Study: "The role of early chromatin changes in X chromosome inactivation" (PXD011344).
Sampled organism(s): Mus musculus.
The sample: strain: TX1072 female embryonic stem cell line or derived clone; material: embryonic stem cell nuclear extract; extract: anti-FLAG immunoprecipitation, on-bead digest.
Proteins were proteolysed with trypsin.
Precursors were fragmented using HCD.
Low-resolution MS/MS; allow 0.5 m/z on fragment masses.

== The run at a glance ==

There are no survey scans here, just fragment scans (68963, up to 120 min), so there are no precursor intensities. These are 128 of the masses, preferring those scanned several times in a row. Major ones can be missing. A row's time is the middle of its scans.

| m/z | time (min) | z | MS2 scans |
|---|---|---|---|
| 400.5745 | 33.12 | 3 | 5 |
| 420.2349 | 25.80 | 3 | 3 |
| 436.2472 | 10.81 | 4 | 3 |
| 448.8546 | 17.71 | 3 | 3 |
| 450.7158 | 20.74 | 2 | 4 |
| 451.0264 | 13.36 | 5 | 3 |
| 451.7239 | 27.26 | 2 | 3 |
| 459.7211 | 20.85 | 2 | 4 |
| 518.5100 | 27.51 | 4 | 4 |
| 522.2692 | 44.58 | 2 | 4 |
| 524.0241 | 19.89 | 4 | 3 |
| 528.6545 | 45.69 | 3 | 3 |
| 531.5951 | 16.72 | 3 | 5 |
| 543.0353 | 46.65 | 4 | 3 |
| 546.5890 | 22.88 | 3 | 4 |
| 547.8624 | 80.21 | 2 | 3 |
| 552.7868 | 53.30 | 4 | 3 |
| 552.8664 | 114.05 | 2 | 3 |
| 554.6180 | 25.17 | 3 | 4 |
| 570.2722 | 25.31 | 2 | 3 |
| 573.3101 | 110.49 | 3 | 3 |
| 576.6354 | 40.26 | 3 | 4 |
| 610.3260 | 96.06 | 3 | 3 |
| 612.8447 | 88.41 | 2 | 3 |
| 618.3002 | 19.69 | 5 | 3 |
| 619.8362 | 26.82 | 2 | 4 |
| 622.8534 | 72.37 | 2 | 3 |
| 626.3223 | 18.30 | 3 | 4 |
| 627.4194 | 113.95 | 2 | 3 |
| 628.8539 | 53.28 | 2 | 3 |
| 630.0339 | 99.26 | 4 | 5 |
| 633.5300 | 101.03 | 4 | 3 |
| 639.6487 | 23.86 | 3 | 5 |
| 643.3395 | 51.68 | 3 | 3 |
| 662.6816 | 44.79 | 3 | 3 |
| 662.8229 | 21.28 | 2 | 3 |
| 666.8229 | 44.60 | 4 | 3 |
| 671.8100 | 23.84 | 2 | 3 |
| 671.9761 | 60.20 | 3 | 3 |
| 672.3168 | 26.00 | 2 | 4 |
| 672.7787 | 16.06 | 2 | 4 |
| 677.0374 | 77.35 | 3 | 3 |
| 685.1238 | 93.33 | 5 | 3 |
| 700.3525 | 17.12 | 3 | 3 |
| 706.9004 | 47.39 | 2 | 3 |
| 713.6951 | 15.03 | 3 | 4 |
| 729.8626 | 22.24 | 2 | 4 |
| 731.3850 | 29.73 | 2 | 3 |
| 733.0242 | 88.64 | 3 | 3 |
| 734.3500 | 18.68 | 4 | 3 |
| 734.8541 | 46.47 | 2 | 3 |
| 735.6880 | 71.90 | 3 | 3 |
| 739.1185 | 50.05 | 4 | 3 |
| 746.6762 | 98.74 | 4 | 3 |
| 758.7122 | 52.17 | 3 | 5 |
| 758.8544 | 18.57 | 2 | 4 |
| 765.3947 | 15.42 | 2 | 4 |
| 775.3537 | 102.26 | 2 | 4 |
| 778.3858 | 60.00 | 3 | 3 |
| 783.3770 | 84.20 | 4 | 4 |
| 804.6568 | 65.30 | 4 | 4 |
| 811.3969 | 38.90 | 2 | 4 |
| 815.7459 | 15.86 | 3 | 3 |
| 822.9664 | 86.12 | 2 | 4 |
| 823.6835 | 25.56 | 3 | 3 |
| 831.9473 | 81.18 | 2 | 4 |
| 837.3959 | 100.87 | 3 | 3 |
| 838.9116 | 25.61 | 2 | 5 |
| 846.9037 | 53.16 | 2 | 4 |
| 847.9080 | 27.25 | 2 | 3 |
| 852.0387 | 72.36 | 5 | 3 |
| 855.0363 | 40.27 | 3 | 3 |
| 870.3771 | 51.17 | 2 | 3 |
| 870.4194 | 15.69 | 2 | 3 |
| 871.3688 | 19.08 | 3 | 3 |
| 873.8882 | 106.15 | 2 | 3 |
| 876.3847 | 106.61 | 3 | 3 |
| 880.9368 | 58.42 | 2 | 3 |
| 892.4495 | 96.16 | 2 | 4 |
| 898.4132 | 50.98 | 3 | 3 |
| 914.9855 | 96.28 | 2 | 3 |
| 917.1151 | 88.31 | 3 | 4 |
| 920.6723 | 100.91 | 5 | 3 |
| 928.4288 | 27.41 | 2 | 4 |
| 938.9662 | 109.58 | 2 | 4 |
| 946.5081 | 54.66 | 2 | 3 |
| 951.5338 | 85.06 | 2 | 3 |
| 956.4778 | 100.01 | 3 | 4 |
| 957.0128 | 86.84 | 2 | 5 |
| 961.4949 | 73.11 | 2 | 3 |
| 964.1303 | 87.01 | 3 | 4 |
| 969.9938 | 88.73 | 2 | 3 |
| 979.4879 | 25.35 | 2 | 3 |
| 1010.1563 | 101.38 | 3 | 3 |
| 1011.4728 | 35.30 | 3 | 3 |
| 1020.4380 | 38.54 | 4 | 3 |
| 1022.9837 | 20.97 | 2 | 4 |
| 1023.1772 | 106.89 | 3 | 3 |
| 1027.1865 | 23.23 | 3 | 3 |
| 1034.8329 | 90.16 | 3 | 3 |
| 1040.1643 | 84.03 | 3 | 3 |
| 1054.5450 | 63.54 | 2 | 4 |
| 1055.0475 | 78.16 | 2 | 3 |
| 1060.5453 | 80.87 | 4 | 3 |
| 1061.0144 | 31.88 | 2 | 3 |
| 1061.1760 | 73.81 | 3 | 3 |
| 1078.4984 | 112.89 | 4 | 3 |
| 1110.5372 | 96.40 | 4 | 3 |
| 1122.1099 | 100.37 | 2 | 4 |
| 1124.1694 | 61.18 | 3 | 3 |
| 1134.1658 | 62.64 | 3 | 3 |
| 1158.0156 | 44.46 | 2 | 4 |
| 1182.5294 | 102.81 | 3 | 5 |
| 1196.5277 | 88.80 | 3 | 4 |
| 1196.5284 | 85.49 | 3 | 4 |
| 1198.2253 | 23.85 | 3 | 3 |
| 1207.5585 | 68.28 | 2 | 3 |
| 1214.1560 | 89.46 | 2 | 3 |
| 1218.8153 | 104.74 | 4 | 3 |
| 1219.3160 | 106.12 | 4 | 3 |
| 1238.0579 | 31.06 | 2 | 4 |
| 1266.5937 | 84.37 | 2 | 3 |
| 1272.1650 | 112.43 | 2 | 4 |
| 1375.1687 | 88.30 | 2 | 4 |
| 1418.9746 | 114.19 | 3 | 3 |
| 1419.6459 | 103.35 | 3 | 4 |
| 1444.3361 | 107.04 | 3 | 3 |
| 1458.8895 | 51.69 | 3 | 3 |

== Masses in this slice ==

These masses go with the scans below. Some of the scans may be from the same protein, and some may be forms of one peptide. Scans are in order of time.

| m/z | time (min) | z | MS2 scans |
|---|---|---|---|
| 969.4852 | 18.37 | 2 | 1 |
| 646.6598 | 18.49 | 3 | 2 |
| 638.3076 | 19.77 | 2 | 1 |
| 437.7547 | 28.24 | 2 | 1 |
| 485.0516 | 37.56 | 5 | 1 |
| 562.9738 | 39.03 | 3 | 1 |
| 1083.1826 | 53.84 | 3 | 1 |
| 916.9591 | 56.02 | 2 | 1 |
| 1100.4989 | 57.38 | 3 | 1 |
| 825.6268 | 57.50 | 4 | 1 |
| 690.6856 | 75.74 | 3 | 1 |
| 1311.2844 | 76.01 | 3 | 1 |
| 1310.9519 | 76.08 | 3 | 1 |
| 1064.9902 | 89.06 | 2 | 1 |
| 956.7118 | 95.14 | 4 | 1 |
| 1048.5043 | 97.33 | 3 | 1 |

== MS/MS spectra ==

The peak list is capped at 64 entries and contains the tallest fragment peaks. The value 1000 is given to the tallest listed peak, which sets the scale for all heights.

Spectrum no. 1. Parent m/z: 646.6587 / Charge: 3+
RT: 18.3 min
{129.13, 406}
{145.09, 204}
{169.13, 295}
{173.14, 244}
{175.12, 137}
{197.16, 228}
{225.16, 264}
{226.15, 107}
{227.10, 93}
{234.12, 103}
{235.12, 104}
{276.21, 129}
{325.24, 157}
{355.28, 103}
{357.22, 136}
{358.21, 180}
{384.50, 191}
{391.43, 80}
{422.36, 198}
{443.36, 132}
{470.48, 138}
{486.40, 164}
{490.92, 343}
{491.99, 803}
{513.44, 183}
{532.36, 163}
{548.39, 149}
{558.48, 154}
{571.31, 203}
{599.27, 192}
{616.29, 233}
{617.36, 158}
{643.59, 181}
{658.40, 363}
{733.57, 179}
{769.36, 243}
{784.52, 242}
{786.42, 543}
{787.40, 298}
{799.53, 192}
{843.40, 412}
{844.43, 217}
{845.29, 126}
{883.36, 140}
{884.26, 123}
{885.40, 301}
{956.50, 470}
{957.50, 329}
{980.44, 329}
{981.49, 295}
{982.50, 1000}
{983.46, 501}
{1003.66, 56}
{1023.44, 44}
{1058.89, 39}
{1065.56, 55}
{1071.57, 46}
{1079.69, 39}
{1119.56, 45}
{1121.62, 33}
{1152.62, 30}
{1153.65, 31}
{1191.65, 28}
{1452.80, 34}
Explained peaks:
  129.13 y1-H2O
  145.09 a2
  173.14 b2
  234.12 y2
  358.21 b4
  422.36 b8^2
  443.36 y8^2
  486.40 b5
  491.99 y9^2
  548.39 y10^2
  571.31 y5
  658.40 y6
  769.36 y7-NH3
  786.42 y7
  787.40 y7 iso1
  843.40 b8
  844.43 b8 iso1
  883.36 y16^2
  885.40 y8
  956.50 b9
  957.50 b9 iso1
  982.50 y9
  983.46 y9 iso1
  1152.62 b11
  1452.80 y13
Best candidate: TAGQKPEMLPVQSSSYSK [firm]
Protein: Centrosome-associated protein ALMS1 (Alms1, Q8K4E0)

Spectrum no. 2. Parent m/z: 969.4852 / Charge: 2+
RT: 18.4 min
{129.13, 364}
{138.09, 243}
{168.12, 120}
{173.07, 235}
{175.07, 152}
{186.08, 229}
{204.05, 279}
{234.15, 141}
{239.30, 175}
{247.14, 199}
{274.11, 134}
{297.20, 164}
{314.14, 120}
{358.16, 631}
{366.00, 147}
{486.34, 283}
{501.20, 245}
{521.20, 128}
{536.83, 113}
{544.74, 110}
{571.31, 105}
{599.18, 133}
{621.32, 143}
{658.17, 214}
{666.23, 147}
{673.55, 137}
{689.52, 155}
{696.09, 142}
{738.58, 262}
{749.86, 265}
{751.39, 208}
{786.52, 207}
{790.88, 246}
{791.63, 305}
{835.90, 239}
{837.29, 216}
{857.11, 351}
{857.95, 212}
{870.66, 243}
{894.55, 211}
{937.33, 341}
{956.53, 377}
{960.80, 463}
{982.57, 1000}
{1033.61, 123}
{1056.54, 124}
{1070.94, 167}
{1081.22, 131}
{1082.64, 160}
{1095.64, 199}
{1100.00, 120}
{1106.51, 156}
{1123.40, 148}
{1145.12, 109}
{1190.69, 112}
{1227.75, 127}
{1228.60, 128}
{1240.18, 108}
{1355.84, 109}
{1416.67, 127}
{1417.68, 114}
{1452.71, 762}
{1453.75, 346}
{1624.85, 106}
Same neutral mass as scan 1, in a different charge state and at about the same time. Recurring here: scan 1's b4, b5, b9, y2, y5, y6, y9 and y13.
Explained peaks:
  129.13 y1-H2O
  173.07 b2
  234.15 y2
  358.16 b4
  486.34 b5
  571.31 y5
  658.17 y6
  790.88 y14^2
  956.53 b9
  960.80 precursor-H2O^2
  982.57 y9
  1095.64 y10
  1452.71 y13
  1453.75 y13 iso1
Best candidate: TAGQKPEMLPVQSSSYSK [firm]
Protein: Centrosome-associated protein ALMS1 (Alms1, Q8K4E0)

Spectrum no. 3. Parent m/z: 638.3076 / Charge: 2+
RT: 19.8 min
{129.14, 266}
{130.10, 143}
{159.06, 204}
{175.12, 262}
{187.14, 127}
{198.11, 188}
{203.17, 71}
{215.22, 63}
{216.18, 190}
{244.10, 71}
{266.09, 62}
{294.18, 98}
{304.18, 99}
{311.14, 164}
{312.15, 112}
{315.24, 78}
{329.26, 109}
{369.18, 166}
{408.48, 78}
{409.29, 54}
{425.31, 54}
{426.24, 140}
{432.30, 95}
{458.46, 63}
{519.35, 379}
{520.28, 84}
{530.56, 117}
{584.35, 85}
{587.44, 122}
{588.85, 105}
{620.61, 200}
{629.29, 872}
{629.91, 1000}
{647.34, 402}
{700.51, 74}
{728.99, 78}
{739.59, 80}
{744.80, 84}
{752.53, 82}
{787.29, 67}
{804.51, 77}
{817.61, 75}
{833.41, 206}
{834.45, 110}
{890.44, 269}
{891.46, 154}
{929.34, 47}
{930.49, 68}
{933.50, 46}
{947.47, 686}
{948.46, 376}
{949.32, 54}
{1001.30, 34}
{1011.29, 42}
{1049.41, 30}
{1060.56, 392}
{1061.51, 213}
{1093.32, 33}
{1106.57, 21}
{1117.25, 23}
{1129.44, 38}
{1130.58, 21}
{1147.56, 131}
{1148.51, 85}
Explained peaks:
  159.06 immonium W
  175.12 y1
  198.11 b2-H2O
  216.18 b2
  304.18 y2
  311.14 b3-H2O
  329.26 b3
  369.18 b4-NH3
  425.31 b5-H2O
  426.24 b5-NH3
  432.30 y3
  519.35 y4
  520.28 y4 iso1
  647.34 y5
  833.41 y6
  834.45 y6 iso1
  890.44 y7
  891.46 y7 iso1
  930.49 y8-NH3
  947.47 y8
  948.46 y8 iso1
  1060.56 y9
  1061.51 y9 iso1
  1147.56 y10
  1148.51 y10 iso1
Best candidate: QSLGGWQSQER [firm]
Protein: TRIO and F-actin-binding protein (Triobp, Q99KW3)

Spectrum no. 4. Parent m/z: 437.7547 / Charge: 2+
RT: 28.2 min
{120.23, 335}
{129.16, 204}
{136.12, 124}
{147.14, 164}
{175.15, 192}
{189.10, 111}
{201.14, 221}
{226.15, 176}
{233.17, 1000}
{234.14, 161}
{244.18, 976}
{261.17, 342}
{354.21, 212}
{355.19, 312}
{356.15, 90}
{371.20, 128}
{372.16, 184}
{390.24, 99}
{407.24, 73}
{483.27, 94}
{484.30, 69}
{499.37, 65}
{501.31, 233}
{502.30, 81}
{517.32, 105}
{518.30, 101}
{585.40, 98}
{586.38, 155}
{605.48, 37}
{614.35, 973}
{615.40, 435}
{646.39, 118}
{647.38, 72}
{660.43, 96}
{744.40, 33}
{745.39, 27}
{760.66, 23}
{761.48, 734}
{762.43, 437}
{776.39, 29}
Explained peaks:
  120.23 immonium F
  129.16 y1-H2O
  147.14 y1
  226.15 y2-H2O
  233.17 a2
  244.18 y2
  261.17 b2
  354.21 y3-H2O
  355.19 y3-NH3
  372.16 y3
  483.27 y4-H2O
  501.31 y4
  502.30 y4 iso1
  614.35 y5
  615.40 y5 iso1
  744.40 y6-NH3
  761.48 y6
  762.43 y6 iso1
Best candidate: IFLEQPK [firm]
Protein: Centrosome-associated protein ALMS1 (Alms1, Q8K4E0)

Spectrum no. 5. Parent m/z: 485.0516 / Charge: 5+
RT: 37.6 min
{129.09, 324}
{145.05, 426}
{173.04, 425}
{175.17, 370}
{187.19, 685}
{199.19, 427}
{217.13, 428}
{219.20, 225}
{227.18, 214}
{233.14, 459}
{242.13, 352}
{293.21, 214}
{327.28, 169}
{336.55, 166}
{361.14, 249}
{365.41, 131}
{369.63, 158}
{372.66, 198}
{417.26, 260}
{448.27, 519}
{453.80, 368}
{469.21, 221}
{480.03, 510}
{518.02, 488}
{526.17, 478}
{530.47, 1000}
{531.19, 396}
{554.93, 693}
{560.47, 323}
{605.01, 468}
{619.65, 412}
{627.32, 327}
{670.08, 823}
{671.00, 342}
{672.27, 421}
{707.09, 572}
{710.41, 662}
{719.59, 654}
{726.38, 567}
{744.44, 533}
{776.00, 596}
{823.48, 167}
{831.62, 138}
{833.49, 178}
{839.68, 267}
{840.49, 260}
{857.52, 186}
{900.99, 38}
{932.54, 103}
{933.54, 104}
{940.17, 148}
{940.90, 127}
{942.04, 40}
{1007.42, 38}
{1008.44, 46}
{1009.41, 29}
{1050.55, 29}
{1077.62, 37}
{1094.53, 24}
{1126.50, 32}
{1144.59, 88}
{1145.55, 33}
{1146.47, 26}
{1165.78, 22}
Explained peaks:
  145.05 a2
  173.04 b2
  175.17 y1
  293.21 y5^2
  336.55 y6^2
  361.14 y3
  448.27 y4
  480.03 y12^3
  560.47 y14^3
  627.32 y16^3
  670.08 y17^3
  672.27 y6
  719.59 y12^2
  776.00 y13^2
  839.68 y14^2
  932.54 y8
  940.17 y16^2
  1050.55 b19-H2O^2
  1126.50 y10-H2O
  1144.59 y10
  1145.55 y10 iso1
Best candidate: ATLQESLQLHRPDFISHSGER [firm]
Protein: Centrosome-associated protein ALMS1 (Alms1, Q8K4E0)

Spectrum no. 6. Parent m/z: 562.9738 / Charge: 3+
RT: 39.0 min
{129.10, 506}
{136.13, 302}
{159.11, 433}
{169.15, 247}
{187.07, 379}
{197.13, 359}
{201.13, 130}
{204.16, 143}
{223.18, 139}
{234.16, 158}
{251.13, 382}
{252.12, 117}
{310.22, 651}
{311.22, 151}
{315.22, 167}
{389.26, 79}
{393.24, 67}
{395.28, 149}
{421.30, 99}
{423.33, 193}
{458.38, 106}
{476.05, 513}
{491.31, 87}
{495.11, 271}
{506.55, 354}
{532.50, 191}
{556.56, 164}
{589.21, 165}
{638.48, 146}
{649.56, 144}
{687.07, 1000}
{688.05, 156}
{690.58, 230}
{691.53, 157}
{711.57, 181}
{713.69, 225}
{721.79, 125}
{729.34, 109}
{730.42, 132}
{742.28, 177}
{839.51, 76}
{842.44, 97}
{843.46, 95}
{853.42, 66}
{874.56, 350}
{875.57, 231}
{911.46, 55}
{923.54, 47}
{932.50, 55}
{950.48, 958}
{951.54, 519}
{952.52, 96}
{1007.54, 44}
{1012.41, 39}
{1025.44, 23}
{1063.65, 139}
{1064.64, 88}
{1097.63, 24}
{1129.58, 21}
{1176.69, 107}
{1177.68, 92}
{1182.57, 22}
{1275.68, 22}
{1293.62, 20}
Explained peaks:
  129.10 y1-H2O
  136.13 immonium Y
  159.11 a2
  169.15 b2-H2O
  187.07 b2
  234.16 y2
  315.22 b3
  393.24 y11^3
  395.28 b4-NH3
  458.38 y13^3
  476.05 y9^2
  532.50 y10^2
  589.21 y11^2
  638.48 y12^2
  687.07 y13^2
  690.58 y7
  853.42 y8
  932.50 y9-H2O
  950.48 y9
  951.54 y9 iso1
  1063.65 y10
  1064.64 y10 iso1
  1176.69 y11
  1177.68 y11 iso1
  1275.68 y12
Best candidate: DAQPVLLPYKPSGSSK [firm]
Protein: Centrosome-associated protein ALMS1 (Alms1, Q8K4E0)

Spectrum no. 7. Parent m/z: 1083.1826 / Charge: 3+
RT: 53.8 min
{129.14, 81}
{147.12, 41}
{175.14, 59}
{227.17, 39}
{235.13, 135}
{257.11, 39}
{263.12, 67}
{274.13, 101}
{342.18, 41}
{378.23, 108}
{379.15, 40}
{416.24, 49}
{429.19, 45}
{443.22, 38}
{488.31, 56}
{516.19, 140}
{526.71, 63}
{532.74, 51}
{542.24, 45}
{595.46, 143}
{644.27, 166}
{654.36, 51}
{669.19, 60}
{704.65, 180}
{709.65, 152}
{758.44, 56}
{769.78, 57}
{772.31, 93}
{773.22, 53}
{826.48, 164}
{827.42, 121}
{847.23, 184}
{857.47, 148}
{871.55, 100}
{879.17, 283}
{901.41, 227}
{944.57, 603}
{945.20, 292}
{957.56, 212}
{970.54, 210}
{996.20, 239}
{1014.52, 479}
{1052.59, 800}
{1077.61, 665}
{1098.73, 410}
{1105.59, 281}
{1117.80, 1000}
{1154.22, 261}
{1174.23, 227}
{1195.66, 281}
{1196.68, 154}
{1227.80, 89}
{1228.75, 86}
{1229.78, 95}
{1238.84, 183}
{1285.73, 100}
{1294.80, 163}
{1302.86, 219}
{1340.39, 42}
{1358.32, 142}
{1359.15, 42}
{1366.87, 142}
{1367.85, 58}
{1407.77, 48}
Explained peaks:
  147.12 a2
  274.13 y2
  488.31 a5
  516.19 b5
  526.71 y9^2
  595.46 y10^2
  644.27 b6
  704.65 y12^2
  772.31 b7
  773.22 b7 iso1
  826.48 y7
  847.23 y15^2
  901.41 b8
  1014.52 b9
  1052.59 y9
  1077.61 precursor-H2O^3
  1098.73 b21^2
  1117.80 y21^2
  1174.23 y22^2
  1229.78 y23-H2O^2
  1238.84 y23^2
  1302.86 y24^2
  1366.87 y25^2
  1407.77 y12
Best candidate: SSGFHQQELPNTGGDAVDAFHPEPVVQEVR [firm]
Protein: Centrosome-associated protein ALMS1 (Alms1, Q8K4E0)

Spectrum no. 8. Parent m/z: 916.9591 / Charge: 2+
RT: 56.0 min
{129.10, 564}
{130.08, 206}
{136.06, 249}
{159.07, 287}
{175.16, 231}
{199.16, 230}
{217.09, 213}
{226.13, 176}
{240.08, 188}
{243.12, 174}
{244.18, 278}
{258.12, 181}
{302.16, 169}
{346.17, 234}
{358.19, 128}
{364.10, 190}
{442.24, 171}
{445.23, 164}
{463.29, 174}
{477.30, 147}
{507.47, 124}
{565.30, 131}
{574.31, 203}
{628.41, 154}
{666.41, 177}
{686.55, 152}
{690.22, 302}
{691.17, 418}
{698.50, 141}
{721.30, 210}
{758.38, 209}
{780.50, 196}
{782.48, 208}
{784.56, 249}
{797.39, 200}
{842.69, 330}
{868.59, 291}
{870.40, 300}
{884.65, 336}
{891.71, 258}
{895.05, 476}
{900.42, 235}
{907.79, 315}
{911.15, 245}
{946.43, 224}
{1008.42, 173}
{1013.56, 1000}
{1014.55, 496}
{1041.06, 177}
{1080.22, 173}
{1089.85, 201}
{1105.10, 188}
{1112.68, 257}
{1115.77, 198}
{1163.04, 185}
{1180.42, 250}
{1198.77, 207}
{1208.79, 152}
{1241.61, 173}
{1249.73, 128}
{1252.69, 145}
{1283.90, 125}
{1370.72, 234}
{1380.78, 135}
Explained peaks:
  129.10 y1-H2O
  136.06 immonium Y
  199.16 b2-H2O
  217.09 b2
  258.12 y2-NH3
  346.17 b3-H2O
  364.10 b3
  445.23 b4-H2O
  463.29 b4
  507.47 y8^2
  574.31 b5-H2O
  666.41 y5
  721.30 b6
  907.79 precursor-H2O^2
  1013.56 y8
  1014.55 y8 iso1
  1112.68 y9
  1241.61 y10
  1370.72 y11
Best candidate: ESFVEEVPHIEYVQK [firm]
Protein: Centrosome-associated protein ALMS1 (Alms1, Q8K4E0)

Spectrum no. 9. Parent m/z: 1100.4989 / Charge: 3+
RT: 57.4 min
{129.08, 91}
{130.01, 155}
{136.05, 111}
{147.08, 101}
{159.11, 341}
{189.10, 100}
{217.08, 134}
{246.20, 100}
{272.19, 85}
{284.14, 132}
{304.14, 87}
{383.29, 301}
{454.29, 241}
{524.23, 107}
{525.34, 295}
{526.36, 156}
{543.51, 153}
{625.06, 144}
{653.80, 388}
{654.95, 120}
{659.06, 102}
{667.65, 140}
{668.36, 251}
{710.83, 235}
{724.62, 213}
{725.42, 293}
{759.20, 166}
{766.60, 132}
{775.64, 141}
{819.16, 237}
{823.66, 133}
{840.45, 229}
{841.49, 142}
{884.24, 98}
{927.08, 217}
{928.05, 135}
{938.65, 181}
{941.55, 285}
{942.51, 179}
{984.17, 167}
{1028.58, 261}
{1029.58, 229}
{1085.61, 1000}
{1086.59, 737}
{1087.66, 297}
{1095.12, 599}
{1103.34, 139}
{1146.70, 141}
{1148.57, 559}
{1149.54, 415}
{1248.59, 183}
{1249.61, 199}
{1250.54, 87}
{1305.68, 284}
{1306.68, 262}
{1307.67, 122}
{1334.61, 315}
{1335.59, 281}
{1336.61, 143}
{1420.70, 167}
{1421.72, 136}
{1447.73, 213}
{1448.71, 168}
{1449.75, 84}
Explained peaks:
  136.05 immonium Y
  147.08 y1
  159.11 immonium W
  189.10 b2
  246.20 y2
  284.14 b3-H2O
  383.29 y3
  454.29 y4
  525.34 y5
  543.51 y11^2
  625.06 y12^2
  653.80 y13^2
  710.83 y14^2
  724.62 b12^2
  725.42 y7
  775.64 y15^2
  819.16 y16^2
  840.45 y8
  841.49 y8 iso1
  927.08 y18^2
  941.55 y9
  942.51 y9 iso1
  1028.58 y10
  1085.61 y11
  1086.59 y11 iso1
  1148.57 b10
  1149.54 b10 iso1
  1248.59 y12
  1305.68 y13
  1306.68 y13 iso1
  1334.61 b11
  1335.59 b11 iso1
  1420.70 y14
  1421.72 y14 iso1
  1447.73 b12
  1448.71 b12 iso1
Best candidate: TSITDSREEEWLSESEDGYGSTDSLAAHVK [firm]
Protein: Centrosome-associated protein ALMS1 (Alms1, Q8K4E0)

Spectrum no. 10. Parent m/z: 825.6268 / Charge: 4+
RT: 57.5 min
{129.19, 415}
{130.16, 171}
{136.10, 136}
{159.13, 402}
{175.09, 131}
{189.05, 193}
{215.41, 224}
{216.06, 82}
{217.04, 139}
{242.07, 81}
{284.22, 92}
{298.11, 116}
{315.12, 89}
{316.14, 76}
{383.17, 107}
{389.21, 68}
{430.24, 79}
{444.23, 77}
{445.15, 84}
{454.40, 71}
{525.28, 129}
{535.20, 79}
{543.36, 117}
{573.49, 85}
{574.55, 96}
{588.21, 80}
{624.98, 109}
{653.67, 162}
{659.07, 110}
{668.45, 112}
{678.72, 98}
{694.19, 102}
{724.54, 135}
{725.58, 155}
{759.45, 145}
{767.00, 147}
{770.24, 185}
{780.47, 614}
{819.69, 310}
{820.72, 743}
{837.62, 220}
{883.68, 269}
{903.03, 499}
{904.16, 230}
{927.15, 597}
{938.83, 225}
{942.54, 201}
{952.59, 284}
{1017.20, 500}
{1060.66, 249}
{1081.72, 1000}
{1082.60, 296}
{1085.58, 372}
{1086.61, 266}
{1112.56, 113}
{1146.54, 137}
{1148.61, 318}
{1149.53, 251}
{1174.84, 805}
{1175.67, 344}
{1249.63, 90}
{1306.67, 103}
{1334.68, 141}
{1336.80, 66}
The same neutral mass as scan 9, at another charge and at about the same time. Shared peaks include that scan's y4, y5, y7, y11, y11^2, y12^2, y13^2 and y18^2.
Explained peaks:
  129.19 y1-H2O
  136.10 immonium Y
  159.13 immonium W
  189.05 b2
  284.22 b3-H2O
  383.17 y3
  454.40 y4
  525.28 y5
  543.36 y11^2
  624.98 y12^2
  653.67 y13^2
  724.54 b12^2
  725.58 y7
  883.68 y17^2
  927.15 y18^2
  1085.58 y11
  1086.61 y11 iso1
  1148.61 b10
  1149.53 b10 iso1
  1306.67 a11
  1334.68 b11
Best candidate: TSITDSREEEWLSESEDGYGSTDSLAAHVK [good]
Protein: Centrosome-associated protein ALMS1 (Alms1, Q8K4E0)

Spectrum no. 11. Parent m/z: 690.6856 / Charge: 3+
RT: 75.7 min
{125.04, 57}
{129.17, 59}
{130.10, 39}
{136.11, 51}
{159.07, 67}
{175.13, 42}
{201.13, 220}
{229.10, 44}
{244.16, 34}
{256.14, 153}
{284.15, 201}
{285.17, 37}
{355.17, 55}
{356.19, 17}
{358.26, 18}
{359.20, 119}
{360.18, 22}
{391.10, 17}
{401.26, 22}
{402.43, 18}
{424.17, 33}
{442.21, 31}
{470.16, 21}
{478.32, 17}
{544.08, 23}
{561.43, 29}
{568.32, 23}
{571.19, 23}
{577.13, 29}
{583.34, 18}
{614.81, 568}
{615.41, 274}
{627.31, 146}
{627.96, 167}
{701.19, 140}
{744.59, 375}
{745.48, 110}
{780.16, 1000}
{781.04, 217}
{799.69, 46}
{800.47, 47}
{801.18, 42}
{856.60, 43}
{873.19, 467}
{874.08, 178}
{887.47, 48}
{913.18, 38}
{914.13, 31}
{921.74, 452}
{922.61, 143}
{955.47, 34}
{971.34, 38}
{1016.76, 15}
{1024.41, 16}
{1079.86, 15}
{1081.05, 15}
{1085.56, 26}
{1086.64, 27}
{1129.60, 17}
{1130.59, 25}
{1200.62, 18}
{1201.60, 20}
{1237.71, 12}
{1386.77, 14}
Explained peaks:
  159.07 immonium W
  175.13 y1
  201.13 a2
  229.10 b2
  359.20 y3
  360.18 y3 iso1
  561.43 y5
  583.34 b5
  614.81 y16^3
  627.31 y11^2
  701.19 y12^2
  744.59 y13^2
  780.16 y14^2
  856.60 b15^2
  873.19 y15^2
  887.47 y8
  921.74 y16^2
Best candidate: DIPWASFPLRPTQSDSPR [firm]
Protein: TRIO and F-actin-binding protein (Triobp, Q99KW3)

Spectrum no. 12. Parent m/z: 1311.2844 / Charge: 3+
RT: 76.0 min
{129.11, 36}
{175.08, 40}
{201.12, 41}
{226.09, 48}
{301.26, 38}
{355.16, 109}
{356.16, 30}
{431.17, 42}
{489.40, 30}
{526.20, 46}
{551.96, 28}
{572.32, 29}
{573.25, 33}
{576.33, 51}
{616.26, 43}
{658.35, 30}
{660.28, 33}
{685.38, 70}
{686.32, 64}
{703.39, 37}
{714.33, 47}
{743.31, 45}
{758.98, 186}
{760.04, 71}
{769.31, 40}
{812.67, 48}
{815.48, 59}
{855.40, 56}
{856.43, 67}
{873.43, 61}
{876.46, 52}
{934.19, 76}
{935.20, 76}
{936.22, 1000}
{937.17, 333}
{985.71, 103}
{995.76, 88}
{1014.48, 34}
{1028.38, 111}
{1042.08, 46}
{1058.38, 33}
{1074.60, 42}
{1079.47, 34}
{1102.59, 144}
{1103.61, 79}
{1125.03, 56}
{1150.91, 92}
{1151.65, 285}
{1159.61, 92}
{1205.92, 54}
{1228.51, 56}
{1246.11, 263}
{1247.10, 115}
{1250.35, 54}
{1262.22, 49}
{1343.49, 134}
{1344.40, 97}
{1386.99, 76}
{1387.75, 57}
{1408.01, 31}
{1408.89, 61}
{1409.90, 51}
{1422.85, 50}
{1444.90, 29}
Explained peaks:
  175.08 y1
  201.12 a2
  489.40 y4
  551.96 y9^2
  576.33 y5
  616.26 y10^2
  703.39 b7
  743.31 b8-NH3
  758.98 y13^2
  856.43 b9-NH3
  873.43 b9
  876.46 y7
  936.22 y16^2
  985.71 y27-H2O^3 or y17^2
  1079.47 b22^2
  1102.59 y9
  1103.61 y9 iso1
  1151.65 y20^2
  1159.61 b12
  1228.51 b13-H2O
  1343.49 b14 or y24^2
  1422.85 y26^2
Best candidate: EVGCSNLGISQASPSSLPSFVPQ[Deamidated]EPTSEPEYHSSNLR [tentative]; alternatively EVGCSNLGISQASPSSLPSFVPQEPTSEPEYHSSNLR via the M+1 peak [speculative]
The extra dalton could be deamidation or an isotope peak.
Protein: Centrosome-associated protein ALMS1 (Alms1, Q8K4E0)

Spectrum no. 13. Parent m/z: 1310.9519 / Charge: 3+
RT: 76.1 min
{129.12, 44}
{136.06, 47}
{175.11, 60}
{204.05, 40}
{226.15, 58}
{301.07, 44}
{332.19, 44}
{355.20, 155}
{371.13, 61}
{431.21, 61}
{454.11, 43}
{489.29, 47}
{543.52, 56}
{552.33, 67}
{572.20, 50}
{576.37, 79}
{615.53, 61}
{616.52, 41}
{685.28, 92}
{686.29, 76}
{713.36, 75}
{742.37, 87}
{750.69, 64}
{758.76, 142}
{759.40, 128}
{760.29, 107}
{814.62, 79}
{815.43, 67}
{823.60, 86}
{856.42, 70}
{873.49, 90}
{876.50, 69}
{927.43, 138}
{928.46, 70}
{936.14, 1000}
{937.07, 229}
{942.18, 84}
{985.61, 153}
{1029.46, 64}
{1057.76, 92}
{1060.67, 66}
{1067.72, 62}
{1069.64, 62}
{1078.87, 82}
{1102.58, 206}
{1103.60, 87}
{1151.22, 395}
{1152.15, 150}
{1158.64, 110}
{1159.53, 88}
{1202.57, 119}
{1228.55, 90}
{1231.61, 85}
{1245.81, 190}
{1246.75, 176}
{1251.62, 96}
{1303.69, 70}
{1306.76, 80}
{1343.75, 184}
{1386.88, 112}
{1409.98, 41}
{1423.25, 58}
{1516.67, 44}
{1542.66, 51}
Explained peaks:
  136.06 immonium Y
  175.11 y1
  371.13 b4-H2O
  489.29 y4
  572.20 b6-H2O
  576.37 y5
  685.28 b7-H2O
  713.36 y6
  742.37 b8-H2O
  823.60 y14^2
  856.42 b9-NH3
  873.49 b9
  876.50 y7
  936.14 y16^2
  1102.58 y9 or y19^2
  1151.22 y20^2
  1228.55 b13-H2O
  1231.61 y10
  1343.75 b14
  1386.88 y25^2
  1516.67 y13
Best candidate: EVGCSNLGISQASPSSLPSFVPQEPTSEPEYHSSNLR [good]
Protein: Centrosome-associated protein ALMS1 (Alms1, Q8K4E0)

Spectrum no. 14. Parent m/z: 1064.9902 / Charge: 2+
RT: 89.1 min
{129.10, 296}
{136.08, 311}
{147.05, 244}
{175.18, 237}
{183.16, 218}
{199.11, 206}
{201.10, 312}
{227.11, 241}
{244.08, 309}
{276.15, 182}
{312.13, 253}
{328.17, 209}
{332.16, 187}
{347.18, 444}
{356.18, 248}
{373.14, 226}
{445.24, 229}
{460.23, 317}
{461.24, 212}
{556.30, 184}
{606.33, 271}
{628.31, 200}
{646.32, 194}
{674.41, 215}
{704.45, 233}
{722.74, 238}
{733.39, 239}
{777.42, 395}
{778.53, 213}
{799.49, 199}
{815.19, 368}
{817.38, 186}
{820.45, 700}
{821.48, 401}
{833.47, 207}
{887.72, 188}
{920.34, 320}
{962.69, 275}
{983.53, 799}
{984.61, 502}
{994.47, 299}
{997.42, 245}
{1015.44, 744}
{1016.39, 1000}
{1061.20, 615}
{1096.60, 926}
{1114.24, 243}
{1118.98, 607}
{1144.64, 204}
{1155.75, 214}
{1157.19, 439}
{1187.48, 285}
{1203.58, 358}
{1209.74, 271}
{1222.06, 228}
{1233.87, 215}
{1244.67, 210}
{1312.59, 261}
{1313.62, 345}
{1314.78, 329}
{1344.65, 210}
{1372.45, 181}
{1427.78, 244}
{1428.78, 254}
Explained peaks:
  129.10 y1-H2O
  136.08 immonium Y
  147.05 y1
  183.16 b2-H2O
  201.10 b2
  276.15 y2
  312.13 b3-H2O
  347.18 y3
  445.24 b4
  460.23 y4
  556.30 b5-NH3
  628.31 y5-H2O
  646.32 y5
  733.39 y6
  817.38 b7
  820.45 y7
  821.48 y7 iso1
  920.34 b8
  983.53 y8
  984.61 y8 iso1
  1015.44 b9-H2O
  1016.39 b9-NH3
  1096.60 y9
  1209.74 y10
  1312.59 y11
  1427.78 y12
  1428.78 y12 iso1
Best candidate: LSEDQEDCILYSSWLAEK [firm]
Protein: Murinoglobulin-1 (Mug1, P28665)

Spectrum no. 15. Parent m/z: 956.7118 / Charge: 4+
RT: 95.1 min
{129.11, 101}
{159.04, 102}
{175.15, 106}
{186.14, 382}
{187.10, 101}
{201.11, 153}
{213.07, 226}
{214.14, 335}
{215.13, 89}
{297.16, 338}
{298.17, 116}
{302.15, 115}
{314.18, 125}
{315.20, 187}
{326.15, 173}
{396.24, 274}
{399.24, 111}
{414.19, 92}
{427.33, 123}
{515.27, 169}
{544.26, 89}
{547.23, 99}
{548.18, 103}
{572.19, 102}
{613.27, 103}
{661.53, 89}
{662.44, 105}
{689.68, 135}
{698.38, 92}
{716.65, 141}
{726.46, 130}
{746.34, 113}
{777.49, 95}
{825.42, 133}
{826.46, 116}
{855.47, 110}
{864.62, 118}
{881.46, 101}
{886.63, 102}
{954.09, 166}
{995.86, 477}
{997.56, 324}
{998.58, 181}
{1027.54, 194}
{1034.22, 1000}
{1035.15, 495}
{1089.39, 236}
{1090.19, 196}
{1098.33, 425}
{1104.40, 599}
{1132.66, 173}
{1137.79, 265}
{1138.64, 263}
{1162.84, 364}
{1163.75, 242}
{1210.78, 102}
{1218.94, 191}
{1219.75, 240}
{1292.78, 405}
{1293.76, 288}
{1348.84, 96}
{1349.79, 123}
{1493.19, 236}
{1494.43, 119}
Explained peaks:
  175.15 y1
  186.14 a2
  214.14 b2
  297.16 b3-H2O
  315.20 b3
  396.24 b4-H2O
  414.19 b4
  515.27 b5
  547.23 y4
  662.44 y5
  726.46 y12^2 or y18-H2O^3
  746.34 y6-NH3
  864.62 y14^2
  995.86 y25^3
  997.56 y8
  998.58 y8 iso1
  1034.22 y17^2
  1098.33 y18^2 or y9
  1137.79 y29^3
  1162.84 y19^2
  1218.94 y20^2
  1292.78 y21^2
  1493.19 y25^2
Best candidate: NVTVTPDLPSCIFLEQPELFEESHTPHTDLQMR [firm]
Protein: Centrosome-associated protein ALMS1 (Alms1, Q8K4E0)

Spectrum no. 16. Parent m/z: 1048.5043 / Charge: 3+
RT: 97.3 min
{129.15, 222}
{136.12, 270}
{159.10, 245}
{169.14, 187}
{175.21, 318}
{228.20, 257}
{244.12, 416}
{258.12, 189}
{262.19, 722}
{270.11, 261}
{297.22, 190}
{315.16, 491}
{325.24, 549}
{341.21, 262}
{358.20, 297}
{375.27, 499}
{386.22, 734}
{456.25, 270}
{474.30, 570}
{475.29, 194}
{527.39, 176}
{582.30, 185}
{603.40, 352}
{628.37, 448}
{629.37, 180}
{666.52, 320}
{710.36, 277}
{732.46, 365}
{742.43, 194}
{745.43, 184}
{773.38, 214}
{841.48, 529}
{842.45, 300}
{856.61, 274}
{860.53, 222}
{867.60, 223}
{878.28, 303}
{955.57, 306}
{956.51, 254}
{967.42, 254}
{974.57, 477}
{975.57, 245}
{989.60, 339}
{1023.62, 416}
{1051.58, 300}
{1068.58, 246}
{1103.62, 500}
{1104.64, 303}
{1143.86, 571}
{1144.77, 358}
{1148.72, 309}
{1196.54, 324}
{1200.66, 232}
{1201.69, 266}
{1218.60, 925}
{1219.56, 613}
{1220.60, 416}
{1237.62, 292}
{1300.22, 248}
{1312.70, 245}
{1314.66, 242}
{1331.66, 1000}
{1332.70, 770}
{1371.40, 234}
Explained peaks:
  159.10 immonium W
  175.21 y1
  244.12 b3
  262.19 y2
  297.22 b4-H2O
  315.16 b4
  358.20 y3-NH3 or a5
  375.27 y3
  386.22 b5
  456.25 y4-H2O
  474.30 y4
  475.29 y4 iso1
  582.30 b7
  603.40 y5
  666.52 y11^2
  710.36 b8
  732.46 y6
  773.38 y13^2
  860.53 y7
  974.57 y8
  975.57 y8 iso1
  1103.62 y9
  1104.64 y9 iso1
  1143.86 y19^2
  1200.66 y10-H2O
  1218.60 y10
  1219.56 y10 iso1
  1314.66 y11-NH3
  1331.66 y11
  1332.70 y11 iso1
Best candidate: GDAAAPVQM[Oxidation]PITWDENVLDENQEEVISR via the M+1 peak [fair]; alternatively GDAAAPVQM[Oxidation]PITWDEN[Deamidated]VLDENQEEVISR [speculative]
The extra dalton could be deamidation or an isotope peak.
Protein: Centrosome-associated protein ALMS1 (Alms1, Q8K4E0)

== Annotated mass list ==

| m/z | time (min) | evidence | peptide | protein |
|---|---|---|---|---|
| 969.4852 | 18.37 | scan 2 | TAGQKPEMLPVQSSSYSK | Alms1 |
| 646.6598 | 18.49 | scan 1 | TAGQKPEMLPVQSSSYSK | Alms1 |
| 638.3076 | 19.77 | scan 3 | QSLGGWQSQER | Triobp |
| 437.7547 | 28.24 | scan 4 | IFLEQPK | Alms1 |
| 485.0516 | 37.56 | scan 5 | ATLQESLQLHRPDFISHSGER | Alms1 |
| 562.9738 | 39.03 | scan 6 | DAQPVLLPYKPSGSSK | Alms1 |
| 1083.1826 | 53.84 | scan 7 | SSGFHQQELPNTGGDAVDAFHPEPVVQEVR | Alms1 |
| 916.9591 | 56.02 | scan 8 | ESFVEEVPHIEYVQK | Alms1 |
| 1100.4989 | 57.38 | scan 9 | TSITDSREEEWLSESEDGYGSTDSLAAHVK | Alms1 |
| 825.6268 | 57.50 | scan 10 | TSITDSREEEWLSESEDGYGSTDSLAAHVK | Alms1 |
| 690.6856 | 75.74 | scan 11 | DIPWASFPLRPTQSDSPR | Triobp |
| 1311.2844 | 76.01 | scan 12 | EVGCSNLGISQASPSSLPSFVPQ[Deamidated]EPTSEPEYHSSNLR (uncertain) | Alms1 |
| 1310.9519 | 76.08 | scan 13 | EVGCSNLGISQASPSSLPSFVPQEPTSEPEYHSSNLR | Alms1 |
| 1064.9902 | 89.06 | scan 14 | LSEDQEDCILYSSWLAEK | Mug1 |
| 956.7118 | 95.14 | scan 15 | NVTVTPDLPSCIFLEQPELFEESHTPHTDLQMR | Alms1 |
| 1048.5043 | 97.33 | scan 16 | GDAAAPVQM[Oxidation]PITWDENVLDENQEEVISR via the M+1 peak (uncertain) | Alms1 |

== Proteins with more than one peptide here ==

- Scans 1, 2, 4, 5, 6, 7, 8, 9, 10, 12, 13, 15 and 16: 10 peptides of Centrosome-associated protein ALMS1 (Alms1, Q8K4E0). These scans cover residues 360-396, 461-478, 1110-1139, 1479-1493, 1611-1640, 2013-2045, 2059-2065, 2389-2404, 2481-2508 and 3128-3148 of its 3251 residues.
- Scans 3 and 11: 2 peptides of TRIO and F-actin-binding protein (Triobp, Q99KW3). These scans cover residues 576-593 and 1085-1095 of its 2014 residues.